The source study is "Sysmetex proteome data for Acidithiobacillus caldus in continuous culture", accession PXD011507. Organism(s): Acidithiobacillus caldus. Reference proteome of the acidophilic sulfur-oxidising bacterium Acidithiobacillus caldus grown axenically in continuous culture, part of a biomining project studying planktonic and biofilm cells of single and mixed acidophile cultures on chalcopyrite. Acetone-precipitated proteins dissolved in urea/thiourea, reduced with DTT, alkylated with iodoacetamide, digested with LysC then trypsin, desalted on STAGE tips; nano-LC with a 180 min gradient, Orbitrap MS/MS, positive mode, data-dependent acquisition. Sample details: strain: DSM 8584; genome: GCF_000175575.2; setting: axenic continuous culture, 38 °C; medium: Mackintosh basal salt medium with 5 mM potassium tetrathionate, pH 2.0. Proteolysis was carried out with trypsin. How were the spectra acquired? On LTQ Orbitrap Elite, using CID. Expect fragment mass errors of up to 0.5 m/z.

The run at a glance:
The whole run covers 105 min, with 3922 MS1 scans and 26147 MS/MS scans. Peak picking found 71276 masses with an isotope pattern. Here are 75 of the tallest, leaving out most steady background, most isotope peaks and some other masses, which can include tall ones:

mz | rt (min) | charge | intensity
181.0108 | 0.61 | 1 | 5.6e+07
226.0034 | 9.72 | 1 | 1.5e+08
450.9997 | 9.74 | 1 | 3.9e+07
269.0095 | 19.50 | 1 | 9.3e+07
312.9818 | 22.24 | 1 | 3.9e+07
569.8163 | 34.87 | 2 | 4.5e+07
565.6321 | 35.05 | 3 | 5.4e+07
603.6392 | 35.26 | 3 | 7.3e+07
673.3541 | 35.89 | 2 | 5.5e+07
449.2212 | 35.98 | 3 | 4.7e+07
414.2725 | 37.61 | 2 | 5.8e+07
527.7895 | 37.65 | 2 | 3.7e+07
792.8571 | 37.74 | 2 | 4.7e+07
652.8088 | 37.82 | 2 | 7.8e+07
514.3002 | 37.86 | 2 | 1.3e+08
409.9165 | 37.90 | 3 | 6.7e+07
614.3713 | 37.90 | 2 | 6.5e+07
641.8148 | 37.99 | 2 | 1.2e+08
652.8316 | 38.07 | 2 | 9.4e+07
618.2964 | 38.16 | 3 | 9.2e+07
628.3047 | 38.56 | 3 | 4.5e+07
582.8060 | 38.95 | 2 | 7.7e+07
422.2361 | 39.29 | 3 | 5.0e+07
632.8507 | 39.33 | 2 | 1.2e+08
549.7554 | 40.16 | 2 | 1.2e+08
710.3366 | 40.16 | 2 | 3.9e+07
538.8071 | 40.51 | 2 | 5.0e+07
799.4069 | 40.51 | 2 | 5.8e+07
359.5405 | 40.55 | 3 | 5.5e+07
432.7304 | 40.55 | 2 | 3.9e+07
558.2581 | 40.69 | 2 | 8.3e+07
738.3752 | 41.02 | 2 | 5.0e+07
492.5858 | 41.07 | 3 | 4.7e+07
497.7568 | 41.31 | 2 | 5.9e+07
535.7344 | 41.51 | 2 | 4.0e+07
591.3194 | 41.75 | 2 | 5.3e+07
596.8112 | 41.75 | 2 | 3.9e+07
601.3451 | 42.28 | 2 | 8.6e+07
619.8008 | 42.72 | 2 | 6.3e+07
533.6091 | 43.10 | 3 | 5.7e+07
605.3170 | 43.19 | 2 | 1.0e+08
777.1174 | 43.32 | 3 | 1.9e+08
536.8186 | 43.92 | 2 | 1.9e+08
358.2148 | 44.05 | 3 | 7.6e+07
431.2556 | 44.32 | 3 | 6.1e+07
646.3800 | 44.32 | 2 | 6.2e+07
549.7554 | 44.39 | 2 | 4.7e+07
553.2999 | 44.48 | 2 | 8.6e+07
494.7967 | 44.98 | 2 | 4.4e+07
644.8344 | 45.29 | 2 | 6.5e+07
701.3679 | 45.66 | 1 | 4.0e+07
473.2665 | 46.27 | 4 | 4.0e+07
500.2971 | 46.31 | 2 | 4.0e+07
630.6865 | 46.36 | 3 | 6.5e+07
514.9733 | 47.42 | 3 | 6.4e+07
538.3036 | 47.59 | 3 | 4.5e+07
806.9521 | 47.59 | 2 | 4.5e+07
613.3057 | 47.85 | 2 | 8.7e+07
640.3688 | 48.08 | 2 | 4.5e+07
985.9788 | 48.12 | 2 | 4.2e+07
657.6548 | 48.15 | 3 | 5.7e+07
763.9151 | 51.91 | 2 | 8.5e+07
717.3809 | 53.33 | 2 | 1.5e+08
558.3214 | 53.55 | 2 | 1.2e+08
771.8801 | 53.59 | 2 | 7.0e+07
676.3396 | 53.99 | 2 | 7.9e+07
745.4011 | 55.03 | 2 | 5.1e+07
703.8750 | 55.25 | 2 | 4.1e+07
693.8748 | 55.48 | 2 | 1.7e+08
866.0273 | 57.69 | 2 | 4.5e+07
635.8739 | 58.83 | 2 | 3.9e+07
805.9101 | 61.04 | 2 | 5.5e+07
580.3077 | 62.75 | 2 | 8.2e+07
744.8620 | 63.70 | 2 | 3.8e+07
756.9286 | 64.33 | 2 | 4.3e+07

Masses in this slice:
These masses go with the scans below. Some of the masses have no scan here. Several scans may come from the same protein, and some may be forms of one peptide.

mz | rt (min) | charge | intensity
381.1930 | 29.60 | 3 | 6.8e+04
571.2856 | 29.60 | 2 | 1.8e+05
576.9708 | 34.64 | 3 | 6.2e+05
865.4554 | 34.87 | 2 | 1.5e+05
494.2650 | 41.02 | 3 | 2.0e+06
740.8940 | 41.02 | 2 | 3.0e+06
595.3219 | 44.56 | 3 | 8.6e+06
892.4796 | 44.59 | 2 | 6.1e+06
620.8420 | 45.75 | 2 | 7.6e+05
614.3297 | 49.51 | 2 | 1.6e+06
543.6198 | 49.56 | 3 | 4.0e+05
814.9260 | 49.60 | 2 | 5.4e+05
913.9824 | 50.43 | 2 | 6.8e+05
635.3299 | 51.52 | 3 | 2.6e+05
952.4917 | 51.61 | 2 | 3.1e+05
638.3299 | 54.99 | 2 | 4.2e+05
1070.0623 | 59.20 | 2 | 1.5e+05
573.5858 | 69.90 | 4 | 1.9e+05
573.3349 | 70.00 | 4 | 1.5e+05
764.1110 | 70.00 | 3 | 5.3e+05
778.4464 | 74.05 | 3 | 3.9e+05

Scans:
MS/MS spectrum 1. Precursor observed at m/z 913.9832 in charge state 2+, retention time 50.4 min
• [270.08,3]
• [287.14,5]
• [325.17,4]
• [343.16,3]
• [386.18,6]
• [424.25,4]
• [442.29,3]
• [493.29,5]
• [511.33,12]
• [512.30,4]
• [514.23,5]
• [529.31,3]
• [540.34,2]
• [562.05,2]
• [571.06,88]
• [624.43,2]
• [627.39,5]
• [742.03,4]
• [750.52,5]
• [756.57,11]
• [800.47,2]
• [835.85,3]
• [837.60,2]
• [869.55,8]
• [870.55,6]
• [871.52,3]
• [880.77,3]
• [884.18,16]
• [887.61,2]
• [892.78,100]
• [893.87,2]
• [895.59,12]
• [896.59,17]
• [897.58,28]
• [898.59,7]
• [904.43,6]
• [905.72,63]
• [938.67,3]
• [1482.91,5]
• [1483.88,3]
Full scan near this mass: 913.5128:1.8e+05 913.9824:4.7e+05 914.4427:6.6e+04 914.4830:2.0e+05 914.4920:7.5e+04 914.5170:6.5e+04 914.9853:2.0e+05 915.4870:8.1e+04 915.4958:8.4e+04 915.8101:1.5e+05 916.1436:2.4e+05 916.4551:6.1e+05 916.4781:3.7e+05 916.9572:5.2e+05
Peptide call: [+43.0058]-NAVPFDSRPPAVTSGIR
Confidence in the match: outside chance, 35%
Source protein: Serine hydroxymethyltransferase (glyA, A0A1E7YLE4), if the peptide is right
Annotation:
571.06  y11^2
897.58  y9
756.57  b7-H2O
898.59  y9 iso1
750.52  y14^2
270.08  y2-H2O
800.47  y8

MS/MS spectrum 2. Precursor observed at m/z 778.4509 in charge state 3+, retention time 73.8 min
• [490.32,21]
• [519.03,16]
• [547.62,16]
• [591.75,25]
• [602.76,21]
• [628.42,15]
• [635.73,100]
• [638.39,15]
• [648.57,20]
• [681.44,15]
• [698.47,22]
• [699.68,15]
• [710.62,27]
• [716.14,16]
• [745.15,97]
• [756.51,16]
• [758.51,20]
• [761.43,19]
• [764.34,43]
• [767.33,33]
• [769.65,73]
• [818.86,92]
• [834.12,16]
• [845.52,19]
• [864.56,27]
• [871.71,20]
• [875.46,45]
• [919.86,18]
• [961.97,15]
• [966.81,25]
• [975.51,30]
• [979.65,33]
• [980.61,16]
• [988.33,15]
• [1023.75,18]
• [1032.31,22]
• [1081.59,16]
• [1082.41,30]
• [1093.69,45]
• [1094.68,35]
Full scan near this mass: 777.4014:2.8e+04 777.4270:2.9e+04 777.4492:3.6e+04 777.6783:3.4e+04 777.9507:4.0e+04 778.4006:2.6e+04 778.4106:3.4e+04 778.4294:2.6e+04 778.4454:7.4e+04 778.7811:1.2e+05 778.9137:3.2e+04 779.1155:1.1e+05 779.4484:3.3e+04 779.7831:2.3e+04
Peptide call: [+43.0058]-KVNSLIFPGIQGGPLMHVIAAK
Confidence in the match: probable, 85%
Source protein: Serine hydroxymethyltransferase (glyA, A0A1E7YLE4)
Annotation:
745.15  y15^2
818.86  y16^2
769.65  y7
875.46  y17^2
1093.69  y11
1094.68  y11 iso1
979.65  y9
864.56  y8-H2O
966.81  b18^2
698.47  b6
1032.31  y20^2
490.32  y9^2
845.52  b7
547.62  y11^2
980.61  y9 iso1
519.03  y10^2
1081.59  y21^2
681.44  b6-NH3
638.39  y6

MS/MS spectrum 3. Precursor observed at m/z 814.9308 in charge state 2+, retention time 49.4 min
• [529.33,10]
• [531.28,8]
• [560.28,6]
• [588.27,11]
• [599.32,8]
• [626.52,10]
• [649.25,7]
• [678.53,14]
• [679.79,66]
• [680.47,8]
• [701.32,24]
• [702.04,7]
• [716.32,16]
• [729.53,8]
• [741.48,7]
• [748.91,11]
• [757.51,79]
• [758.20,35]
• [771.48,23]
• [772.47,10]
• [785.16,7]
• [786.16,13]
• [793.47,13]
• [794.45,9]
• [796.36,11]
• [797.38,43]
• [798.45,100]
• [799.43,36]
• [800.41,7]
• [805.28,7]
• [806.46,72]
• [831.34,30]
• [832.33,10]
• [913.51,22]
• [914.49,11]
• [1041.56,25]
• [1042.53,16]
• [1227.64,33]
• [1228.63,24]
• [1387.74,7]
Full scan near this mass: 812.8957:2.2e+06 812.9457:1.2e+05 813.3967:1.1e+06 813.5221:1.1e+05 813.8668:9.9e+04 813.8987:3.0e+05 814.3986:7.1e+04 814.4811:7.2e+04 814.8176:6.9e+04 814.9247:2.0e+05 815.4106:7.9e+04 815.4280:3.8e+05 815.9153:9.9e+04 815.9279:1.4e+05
Peptide call: DGTKWQDGPLTLAAR
Confidence in the match: secure, 99%
Source protein: AAA family ATPase (BAE27_01560, A0A1E7YQZ5)
Annotation:
798.45  y8
757.51  y14^2
799.43  y8 iso1
1227.64  y11
831.34  b7
1041.56  y10
1228.63  y11 iso1
913.51  y9
716.32  b6
1042.53  y10 iso1
678.53  y12^2
588.27  b5
914.49  y9 iso1
832.33  b7 iso1
531.28  y5
741.48  y7
560.28  a5

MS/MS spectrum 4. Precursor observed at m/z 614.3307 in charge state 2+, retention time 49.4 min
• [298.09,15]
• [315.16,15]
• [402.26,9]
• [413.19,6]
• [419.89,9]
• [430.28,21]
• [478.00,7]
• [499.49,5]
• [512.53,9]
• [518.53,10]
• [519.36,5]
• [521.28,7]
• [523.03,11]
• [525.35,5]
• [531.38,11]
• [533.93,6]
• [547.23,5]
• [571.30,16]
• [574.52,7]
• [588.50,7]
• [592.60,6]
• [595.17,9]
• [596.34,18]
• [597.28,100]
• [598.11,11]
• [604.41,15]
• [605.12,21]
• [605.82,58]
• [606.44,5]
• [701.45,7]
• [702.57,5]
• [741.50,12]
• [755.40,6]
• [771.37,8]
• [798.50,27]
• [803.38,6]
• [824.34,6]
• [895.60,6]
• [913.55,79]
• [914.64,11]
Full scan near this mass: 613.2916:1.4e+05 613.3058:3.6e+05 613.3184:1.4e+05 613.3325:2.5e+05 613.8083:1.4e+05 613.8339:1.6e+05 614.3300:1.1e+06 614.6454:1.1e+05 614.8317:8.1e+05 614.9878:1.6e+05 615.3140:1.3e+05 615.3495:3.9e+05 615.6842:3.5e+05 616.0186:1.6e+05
Compared with scan 3, this peptide measures about 401.20 Da lighter. Shared peaks include scan 3's y5, y7, y8 and y9. Moved by the same mass: that scan's b6 to 315.16 (b2 here).
Peptide call: WQDGPLTLAAR
Confidence in the match: secure, 99%
Source protein: AAA family ATPase (BAE27_01560, A0A1E7YQZ5)
Annotation:
913.55  y9
605.82  parent-H2O^2
798.50  y8
430.28  y4 or b3
315.16  b2
298.09  b2-NH3
741.50  y7
531.38  y5
914.64  y9 iso1
402.26  a3
512.53  y10-H2O^2
521.28  y10^2
895.60  y9-H2O
413.19  b3-NH3

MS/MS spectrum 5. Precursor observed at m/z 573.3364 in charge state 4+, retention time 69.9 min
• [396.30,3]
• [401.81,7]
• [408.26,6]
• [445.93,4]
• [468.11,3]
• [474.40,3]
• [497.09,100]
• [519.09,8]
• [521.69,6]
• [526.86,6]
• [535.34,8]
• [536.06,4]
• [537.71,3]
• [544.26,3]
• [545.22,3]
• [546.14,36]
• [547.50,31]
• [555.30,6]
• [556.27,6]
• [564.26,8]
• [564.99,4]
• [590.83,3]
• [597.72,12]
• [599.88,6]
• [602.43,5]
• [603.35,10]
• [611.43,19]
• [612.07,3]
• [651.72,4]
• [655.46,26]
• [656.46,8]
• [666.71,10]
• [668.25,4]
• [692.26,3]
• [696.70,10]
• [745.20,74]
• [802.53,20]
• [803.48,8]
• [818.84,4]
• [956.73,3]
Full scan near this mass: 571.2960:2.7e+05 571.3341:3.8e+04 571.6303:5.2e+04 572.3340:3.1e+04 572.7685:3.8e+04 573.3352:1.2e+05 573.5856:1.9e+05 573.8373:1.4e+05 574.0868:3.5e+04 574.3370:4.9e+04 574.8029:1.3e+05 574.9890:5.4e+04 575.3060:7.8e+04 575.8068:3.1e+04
Against scan 2, the neutral mass is about 43.01 Da lighter. The peaks in common include scan 2's y11^2 and y15^2. Moved by the same mass: scan 2's b6 to 655.46, b7 to 802.53.
Peptide call: KVNSLIFPGIQGGPLMHVIAAK
Confidence in the match: probable, 90%
Source protein: Serine hydroxymethyltransferase (glyA, A0A1E7YLE4)
Annotation:
497.09  y15^3
745.20  y15^2
546.14  y16^3
547.50  y11^2
655.46  b6
802.53  b7
611.43  y12^2
597.72  b17^3
696.70  y14^2
803.48  b7 iso1
535.34  b10^2
956.73  b9

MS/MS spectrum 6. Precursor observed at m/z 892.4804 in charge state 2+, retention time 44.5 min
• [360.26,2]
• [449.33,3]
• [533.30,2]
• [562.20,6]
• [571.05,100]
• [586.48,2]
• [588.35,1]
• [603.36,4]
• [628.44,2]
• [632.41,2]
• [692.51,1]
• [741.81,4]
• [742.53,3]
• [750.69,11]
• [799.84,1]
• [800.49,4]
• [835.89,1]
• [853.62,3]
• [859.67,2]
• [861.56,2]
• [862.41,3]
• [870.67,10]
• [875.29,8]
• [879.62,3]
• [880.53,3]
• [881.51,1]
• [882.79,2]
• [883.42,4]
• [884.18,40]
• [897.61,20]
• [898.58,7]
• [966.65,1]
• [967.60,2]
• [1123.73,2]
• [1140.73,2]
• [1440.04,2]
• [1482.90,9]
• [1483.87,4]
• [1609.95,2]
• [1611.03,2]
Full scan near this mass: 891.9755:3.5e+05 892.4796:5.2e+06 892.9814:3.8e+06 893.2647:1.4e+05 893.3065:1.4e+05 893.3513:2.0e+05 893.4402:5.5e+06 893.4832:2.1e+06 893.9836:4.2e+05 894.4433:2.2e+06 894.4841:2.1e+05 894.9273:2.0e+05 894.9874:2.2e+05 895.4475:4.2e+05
Peptide call: NAVPFDSRPPAVTSGIR
Confidence in the match: secure, 99%
Source protein: Serine hydroxymethyltransferase (glyA, A0A1E7YLE4)
Annotation:
571.05  y11^2
897.61  y9
750.69  y14^2
870.67  b8-NH3
1482.90  y14-NH3
898.58  y9 iso1
1483.87  y14-NH3 iso1
883.42  parent-H2O^2
800.49  y8
879.62  y9-H2O
449.33  y9^2
1609.95  b16
1611.03  b16 iso1
632.41  y6

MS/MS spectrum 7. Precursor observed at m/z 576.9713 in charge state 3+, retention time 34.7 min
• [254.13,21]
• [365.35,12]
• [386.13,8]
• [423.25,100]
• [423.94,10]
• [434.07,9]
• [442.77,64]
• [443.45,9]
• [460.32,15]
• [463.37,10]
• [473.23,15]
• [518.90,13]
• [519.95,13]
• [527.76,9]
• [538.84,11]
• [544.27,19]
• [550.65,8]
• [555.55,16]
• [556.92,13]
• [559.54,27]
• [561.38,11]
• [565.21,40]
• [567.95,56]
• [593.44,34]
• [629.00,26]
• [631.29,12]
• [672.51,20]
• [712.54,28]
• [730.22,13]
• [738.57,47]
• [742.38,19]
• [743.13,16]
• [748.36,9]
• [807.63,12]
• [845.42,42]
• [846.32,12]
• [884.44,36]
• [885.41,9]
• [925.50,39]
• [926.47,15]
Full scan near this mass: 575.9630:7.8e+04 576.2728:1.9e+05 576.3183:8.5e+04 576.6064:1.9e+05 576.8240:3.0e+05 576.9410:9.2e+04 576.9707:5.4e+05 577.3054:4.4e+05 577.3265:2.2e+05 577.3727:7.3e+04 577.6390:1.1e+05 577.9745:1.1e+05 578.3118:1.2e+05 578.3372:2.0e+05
Peptide call: RPPPPGPGQPGFASGGRP
Confidence in the match: probable, 90%
Source protein: Mammalian cell entry protein (BAE27_03605, A0A1E7YPL0)
Annotation:
423.25  y9^2
442.77  b9^2
738.57  y16^2
845.42  y9
884.44  b9
593.44  b12^2
629.00  b13^2
254.13  b2
672.51  b14^2
544.27  y6
473.23  y5
519.95  b11^2
807.63  b17^2
846.32  y9 iso1
885.41  b9 iso1
748.36  y8
386.13  y4

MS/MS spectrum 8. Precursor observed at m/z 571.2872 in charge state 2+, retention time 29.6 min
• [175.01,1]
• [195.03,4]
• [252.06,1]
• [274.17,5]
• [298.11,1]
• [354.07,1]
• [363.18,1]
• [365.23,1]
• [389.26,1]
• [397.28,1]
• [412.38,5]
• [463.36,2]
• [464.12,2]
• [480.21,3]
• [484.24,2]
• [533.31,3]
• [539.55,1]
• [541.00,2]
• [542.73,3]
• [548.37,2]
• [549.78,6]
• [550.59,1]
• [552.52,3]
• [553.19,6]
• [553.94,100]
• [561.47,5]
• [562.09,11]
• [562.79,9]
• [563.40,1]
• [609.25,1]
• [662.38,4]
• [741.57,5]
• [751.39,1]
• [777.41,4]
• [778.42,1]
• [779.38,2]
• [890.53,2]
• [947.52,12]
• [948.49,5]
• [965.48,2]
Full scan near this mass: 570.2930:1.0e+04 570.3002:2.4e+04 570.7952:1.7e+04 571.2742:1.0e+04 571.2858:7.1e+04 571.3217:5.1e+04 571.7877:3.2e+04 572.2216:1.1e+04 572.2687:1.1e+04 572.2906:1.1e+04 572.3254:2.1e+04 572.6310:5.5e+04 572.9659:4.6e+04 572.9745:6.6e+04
Peptide call: GHGLDEGLSTR
Confidence in the match: probable, 95%
Next best: GHGLDEGISTR (outside chance, 5%)
Mass alone cannot separate the I and L versions.
Source protein: AAA family ATPase (BAE27_01560, A0A1E7YQZ5)
Annotation (first sequence):
947.52  y9
562.09  parent-H2O^2
948.49  y9 iso1
777.41  y7
662.38  y6
195.03  b2
533.31  y5
542.73  y10^2
480.21  b5
779.38  b8
609.25  b6
778.42  y7 iso1
363.18  y3

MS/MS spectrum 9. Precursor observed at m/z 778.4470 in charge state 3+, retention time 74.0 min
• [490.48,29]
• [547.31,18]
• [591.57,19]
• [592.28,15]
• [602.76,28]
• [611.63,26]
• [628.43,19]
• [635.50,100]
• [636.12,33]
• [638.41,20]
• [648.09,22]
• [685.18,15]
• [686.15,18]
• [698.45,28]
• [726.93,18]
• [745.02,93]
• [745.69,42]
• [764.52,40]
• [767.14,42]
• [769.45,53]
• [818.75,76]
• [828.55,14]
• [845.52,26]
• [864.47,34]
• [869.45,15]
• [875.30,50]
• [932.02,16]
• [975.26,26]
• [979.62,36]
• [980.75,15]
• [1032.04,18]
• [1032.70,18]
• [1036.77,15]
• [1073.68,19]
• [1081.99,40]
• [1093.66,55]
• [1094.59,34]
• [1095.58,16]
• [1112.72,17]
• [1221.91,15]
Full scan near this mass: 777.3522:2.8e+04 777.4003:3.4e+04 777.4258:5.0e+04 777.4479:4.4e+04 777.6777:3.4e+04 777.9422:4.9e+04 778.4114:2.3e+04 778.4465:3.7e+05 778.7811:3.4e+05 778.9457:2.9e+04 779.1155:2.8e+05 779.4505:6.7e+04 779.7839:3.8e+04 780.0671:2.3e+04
The same precursor as scan 2 and at about the same time. The peaks in common include that scan's y9^2, y11, y11^2, y15^2, y16^2, y17^2, y20^2 and y21^2.
Peptide call: [+43.0058]-KVNSLIFPGIQGGPLMHVIAAK
Confidence in the match: probable, 85%
Source protein: Serine hydroxymethyltransferase (glyA, A0A1E7YLE4)
Annotation:
745.02  y15^2
818.75  y16^2
1093.66  y11
769.45  y7
875.30  y17^2
1081.99  y21^2
979.62  y9
1094.59  y11 iso1
864.47  y8-H2O
490.48  y9^2
698.45  b6
975.26  y19^2
845.52  b7
638.41  y6
1032.04  y20^2
547.31  y11^2
1112.72  b10
932.02  y18^2
1036.77  y10
980.75  y9 iso1
828.55  b7-NH3

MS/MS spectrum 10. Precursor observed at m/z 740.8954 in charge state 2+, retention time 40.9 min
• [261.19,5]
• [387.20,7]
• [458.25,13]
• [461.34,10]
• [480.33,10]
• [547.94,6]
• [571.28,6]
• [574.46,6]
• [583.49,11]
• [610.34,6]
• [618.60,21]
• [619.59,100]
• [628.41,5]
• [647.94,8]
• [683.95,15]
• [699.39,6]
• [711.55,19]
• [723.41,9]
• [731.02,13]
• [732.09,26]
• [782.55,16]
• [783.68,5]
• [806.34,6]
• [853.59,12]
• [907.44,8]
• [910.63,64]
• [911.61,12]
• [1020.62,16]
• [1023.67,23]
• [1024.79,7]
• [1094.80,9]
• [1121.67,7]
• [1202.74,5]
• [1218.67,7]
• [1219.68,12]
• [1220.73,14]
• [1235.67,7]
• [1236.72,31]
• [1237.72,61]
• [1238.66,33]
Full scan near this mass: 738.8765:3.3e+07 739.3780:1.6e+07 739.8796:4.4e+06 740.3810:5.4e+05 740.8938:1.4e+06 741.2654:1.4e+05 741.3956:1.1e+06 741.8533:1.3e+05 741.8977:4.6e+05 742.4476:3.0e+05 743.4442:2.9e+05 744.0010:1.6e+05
Peptide call: DAEAALGAAHITVNK
Confidence in the match: secure, 99%
Source protein: Serine hydroxymethyltransferase (glyA, A0A1E7YLE4)
Annotation:
910.63  y9
732.09  parent-H2O^2
1023.67  y10
711.55  y6
782.55  y7
1020.62  b11
1220.73  b13
458.25  b5
911.61  y9 iso1
853.59  y8
583.49  y12^2
461.34  y4
1094.80  y11
907.44  b10
647.94  y13^2
1024.79  y10 iso1
387.20  b4
1121.67  b12
571.28  b6
699.39  b8
574.46  y5
547.94  y11^2
610.34  b7-H2O
261.19  y2
783.68  y7 iso1
1202.74  b13-H2O
628.41  b7

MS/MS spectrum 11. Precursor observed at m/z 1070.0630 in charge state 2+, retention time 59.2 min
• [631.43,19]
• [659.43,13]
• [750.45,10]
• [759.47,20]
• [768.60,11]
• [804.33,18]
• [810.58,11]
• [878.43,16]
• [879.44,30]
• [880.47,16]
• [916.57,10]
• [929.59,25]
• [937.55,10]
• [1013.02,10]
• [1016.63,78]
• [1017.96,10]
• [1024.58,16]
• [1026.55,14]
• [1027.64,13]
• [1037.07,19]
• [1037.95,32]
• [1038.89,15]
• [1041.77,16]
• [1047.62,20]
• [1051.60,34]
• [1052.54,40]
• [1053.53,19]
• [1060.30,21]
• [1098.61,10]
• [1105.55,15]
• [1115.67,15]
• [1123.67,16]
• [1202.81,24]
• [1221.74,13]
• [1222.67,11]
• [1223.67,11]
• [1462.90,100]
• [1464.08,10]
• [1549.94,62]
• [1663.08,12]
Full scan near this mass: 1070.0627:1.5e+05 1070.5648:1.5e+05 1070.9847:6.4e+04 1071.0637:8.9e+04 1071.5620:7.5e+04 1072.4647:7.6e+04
Peptide call: VYDVLSPYSVSGLQSQAAVR
Confidence in the match: probable, 90%
Source protein: Mammalian cell entry protein (BAE27_03605, A0A1E7YPL0)
Annotation:
1462.90  y14
1016.63  y10
1549.94  y15
929.59  y9
1202.81  y12
759.47  y7
631.43  y6
1123.67  b10
1024.58  b9
1105.55  b10-H2O
1115.67  y11
659.43  b6-H2O
1663.08  y16
937.55  b8
1464.08  y14 iso1

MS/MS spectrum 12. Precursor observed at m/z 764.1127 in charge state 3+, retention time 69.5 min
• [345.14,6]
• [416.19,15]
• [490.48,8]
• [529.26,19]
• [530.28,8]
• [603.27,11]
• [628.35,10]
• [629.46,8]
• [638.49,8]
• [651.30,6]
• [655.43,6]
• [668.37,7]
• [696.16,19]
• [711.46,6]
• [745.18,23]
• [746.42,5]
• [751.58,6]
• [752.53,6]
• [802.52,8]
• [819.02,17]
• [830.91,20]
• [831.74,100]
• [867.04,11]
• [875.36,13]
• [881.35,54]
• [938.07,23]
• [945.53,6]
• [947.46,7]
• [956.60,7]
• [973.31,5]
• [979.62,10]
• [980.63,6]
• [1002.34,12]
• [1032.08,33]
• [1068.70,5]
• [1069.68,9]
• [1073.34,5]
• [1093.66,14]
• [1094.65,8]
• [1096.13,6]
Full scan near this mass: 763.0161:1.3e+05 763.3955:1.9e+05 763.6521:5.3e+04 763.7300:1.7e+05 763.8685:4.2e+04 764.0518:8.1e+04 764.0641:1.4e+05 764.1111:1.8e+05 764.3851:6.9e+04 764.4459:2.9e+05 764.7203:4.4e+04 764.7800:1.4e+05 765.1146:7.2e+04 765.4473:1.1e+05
Same neutral mass as scan 5, in a different charge state and at about the same time. The peaks in common include that scan's b6, b7, b9 and y15^2.
Peptide call: KVNSLIFPGIQGGPLMHVIAAK
Confidence in the match: secure, 99%
Source protein: Serine hydroxymethyltransferase (glyA, A0A1E7YLE4)
Annotation:
1032.08  y20^2
745.18  y15^2
696.16  b14-H2O^2 or y14^2
1093.66  y11
875.36  y17^2
979.62  y9
628.35  b12^2
1069.68  b10
490.48  y9^2
802.52  b7
1094.65  y11 iso1
956.60  b9
655.43  b6
980.63  y9 iso1
945.53  b18^2

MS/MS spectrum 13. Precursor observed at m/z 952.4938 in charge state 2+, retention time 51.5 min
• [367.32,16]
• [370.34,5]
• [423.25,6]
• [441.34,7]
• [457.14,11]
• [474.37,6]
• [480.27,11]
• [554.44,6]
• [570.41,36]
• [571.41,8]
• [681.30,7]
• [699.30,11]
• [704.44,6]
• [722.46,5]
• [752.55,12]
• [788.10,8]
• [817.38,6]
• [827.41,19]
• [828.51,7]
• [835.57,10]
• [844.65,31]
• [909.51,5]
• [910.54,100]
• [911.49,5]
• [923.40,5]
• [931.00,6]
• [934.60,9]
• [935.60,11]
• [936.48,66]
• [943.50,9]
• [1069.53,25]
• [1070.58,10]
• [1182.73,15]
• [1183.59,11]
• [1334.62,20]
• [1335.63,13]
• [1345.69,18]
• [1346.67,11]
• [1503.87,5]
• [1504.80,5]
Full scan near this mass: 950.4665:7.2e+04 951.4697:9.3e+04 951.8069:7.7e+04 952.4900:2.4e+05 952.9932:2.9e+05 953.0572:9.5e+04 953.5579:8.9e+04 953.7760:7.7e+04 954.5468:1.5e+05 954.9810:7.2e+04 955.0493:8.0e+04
Peptide call: TDLASAYLIEKEPYYK
Confidence in the match: secure, 99%
Source protein: AAA family ATPase (BAE27_01560, A0A1E7YQZ5)
Annotation:
570.41  y4
844.65  y14^2
1069.53  y8
1334.62  b12
827.41  y6
1345.69  y10
1182.73  y9
1335.63  b12 iso1
752.55  y12^2
699.30  y5
1183.59  y9 iso1
1346.67  y10 iso1
835.57  y14-H2O^2 or b8
1070.58  y8 iso1
943.50  parent-H2O^2
788.10  y13^2
571.41  y4 iso1
681.30  y5-H2O
828.51  y6 iso1
704.44  b7-H2O
817.38  b8-H2O
1503.87  y12
1504.80  y12 iso1
722.46  b7

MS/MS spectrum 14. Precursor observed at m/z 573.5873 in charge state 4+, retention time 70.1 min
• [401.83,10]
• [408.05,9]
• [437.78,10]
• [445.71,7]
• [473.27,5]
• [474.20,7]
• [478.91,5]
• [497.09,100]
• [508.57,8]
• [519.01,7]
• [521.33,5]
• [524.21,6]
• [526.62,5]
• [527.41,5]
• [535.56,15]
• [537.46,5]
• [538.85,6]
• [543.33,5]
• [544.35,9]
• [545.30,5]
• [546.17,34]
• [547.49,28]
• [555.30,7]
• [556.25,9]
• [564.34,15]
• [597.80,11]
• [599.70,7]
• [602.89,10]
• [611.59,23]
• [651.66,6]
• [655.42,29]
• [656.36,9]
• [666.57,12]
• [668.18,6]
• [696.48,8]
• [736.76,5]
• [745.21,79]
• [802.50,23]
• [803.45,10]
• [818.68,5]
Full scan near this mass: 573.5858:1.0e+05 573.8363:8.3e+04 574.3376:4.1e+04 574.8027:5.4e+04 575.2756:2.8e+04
Peptide call: KVNSLIFPGIQGGPLMHVIAAK via the M+1 peak
Confidence in the match: probable, 90%
Source protein: Serine hydroxymethyltransferase (glyA, A0A1E7YLE4)
Annotation:
497.09  y15^3
745.21  y15^2
546.17  y16^3
655.42  b6
547.49  y11^2
802.50  b7
611.59  y12^2
535.56  b10^2
401.83  b7^2
803.45  b7 iso1
408.05  y12^3

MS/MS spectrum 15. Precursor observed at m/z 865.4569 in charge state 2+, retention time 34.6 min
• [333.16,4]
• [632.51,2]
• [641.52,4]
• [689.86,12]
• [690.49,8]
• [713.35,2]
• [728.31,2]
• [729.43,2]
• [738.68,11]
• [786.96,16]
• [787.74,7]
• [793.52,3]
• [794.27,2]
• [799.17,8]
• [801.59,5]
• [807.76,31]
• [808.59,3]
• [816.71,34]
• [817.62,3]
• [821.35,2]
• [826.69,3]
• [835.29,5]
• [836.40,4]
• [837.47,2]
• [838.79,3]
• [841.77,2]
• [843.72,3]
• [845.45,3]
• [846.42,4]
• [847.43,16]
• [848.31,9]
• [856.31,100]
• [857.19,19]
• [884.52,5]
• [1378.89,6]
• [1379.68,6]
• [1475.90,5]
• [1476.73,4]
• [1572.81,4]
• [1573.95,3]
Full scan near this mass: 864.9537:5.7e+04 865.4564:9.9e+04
Peptide call: RPPPPGPGQPGFASGGRP via the M+1 peak
Confidence in the match: probable, 90%
Source protein: Mammalian cell entry protein (BAE27_03605, A0A1E7YPL0)
Annotation:
856.31  parent-H2O^2
807.76  b17^2
786.96  y17^2
689.86  y15^2
738.68  y16^2 or b8-H2O
1378.89  y15
1475.90  y16
884.52  b9
333.16  b3-H2O
641.52  y14^2
1572.81  y17
1476.73  y16 iso1
1573.95  y17 iso1
845.45  y9
632.51  y14-H2O^2

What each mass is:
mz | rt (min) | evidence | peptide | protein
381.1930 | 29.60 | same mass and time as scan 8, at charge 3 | GHGLDEGLSTR | AAA family ATPase (A0A1E7YQZ5)
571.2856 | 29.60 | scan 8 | GHGLDEGLSTR | AAA family ATPase (A0A1E7YQZ5)
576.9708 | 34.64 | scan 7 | RPPPPGPGQPGFASGGRP | Mammalian cell entry protein (A0A1E7YPL0)
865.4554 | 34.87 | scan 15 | RPPPPGPGQPGFASGGRP via the M+1 peak | Mammalian cell entry protein (A0A1E7YPL0)
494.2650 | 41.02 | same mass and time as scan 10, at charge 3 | DAEAALGAAHITVNK | glyA
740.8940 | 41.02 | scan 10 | DAEAALGAAHITVNK | glyA
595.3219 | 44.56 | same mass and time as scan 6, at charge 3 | NAVPFDSRPPAVTSGIR | glyA
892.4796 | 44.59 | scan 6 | NAVPFDSRPPAVTSGIR | glyA
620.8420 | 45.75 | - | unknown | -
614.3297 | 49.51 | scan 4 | WQDGPLTLAAR | AAA family ATPase (A0A1E7YQZ5)
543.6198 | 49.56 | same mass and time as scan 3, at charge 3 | DGTKWQDGPLTLAAR | AAA family ATPase (A0A1E7YQZ5)
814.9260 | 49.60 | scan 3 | DGTKWQDGPLTLAAR | AAA family ATPase (A0A1E7YQZ5)
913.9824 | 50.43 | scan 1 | [+43.0058]-NAVPFDSRPPAVTSGIR (only a guess) | glyA, if the peptide is right
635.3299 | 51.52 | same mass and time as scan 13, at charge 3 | TDLASAYLIEKEPYYK | AAA family ATPase (A0A1E7YQZ5)
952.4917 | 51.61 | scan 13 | TDLASAYLIEKEPYYK | AAA family ATPase (A0A1E7YQZ5)
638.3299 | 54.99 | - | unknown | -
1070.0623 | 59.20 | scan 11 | VYDVLSPYSVSGLQSQAAVR | Mammalian cell entry protein (A0A1E7YPL0)
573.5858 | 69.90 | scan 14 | KVNSLIFPGIQGGPLMHVIAAK via the M+1 peak | glyA
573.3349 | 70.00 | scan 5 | KVNSLIFPGIQGGPLMHVIAAK | glyA
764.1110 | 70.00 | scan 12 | KVNSLIFPGIQGGPLMHVIAAK | glyA
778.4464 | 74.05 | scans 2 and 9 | [+43.0058]-KVNSLIFPGIQGGPLMHVIAAK | glyA

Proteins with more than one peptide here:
- Scans 2, 5, 6, 9, 10, 12 and 14: 3 peptides of Serine hydroxymethyltransferase (glyA, A0A1E7YLE4). These scans cover residues 249-270 and 329-360 of its 414 residues. Scan 1 may belong here too.
- Scans 3, 4, 8 and 13: 4 peptides of AAA family ATPase (BAE27_01560, A0A1E7YQZ5). These scans cover residues 2-17, 84-98 and 212-222 of its 267 residues.
- Scans 7, 11 and 15: 2 peptides of Mammalian cell entry protein (BAE27_03605, A0A1E7YPL0). These scans cover residues 37-56 and 296-313 of its 313 residues.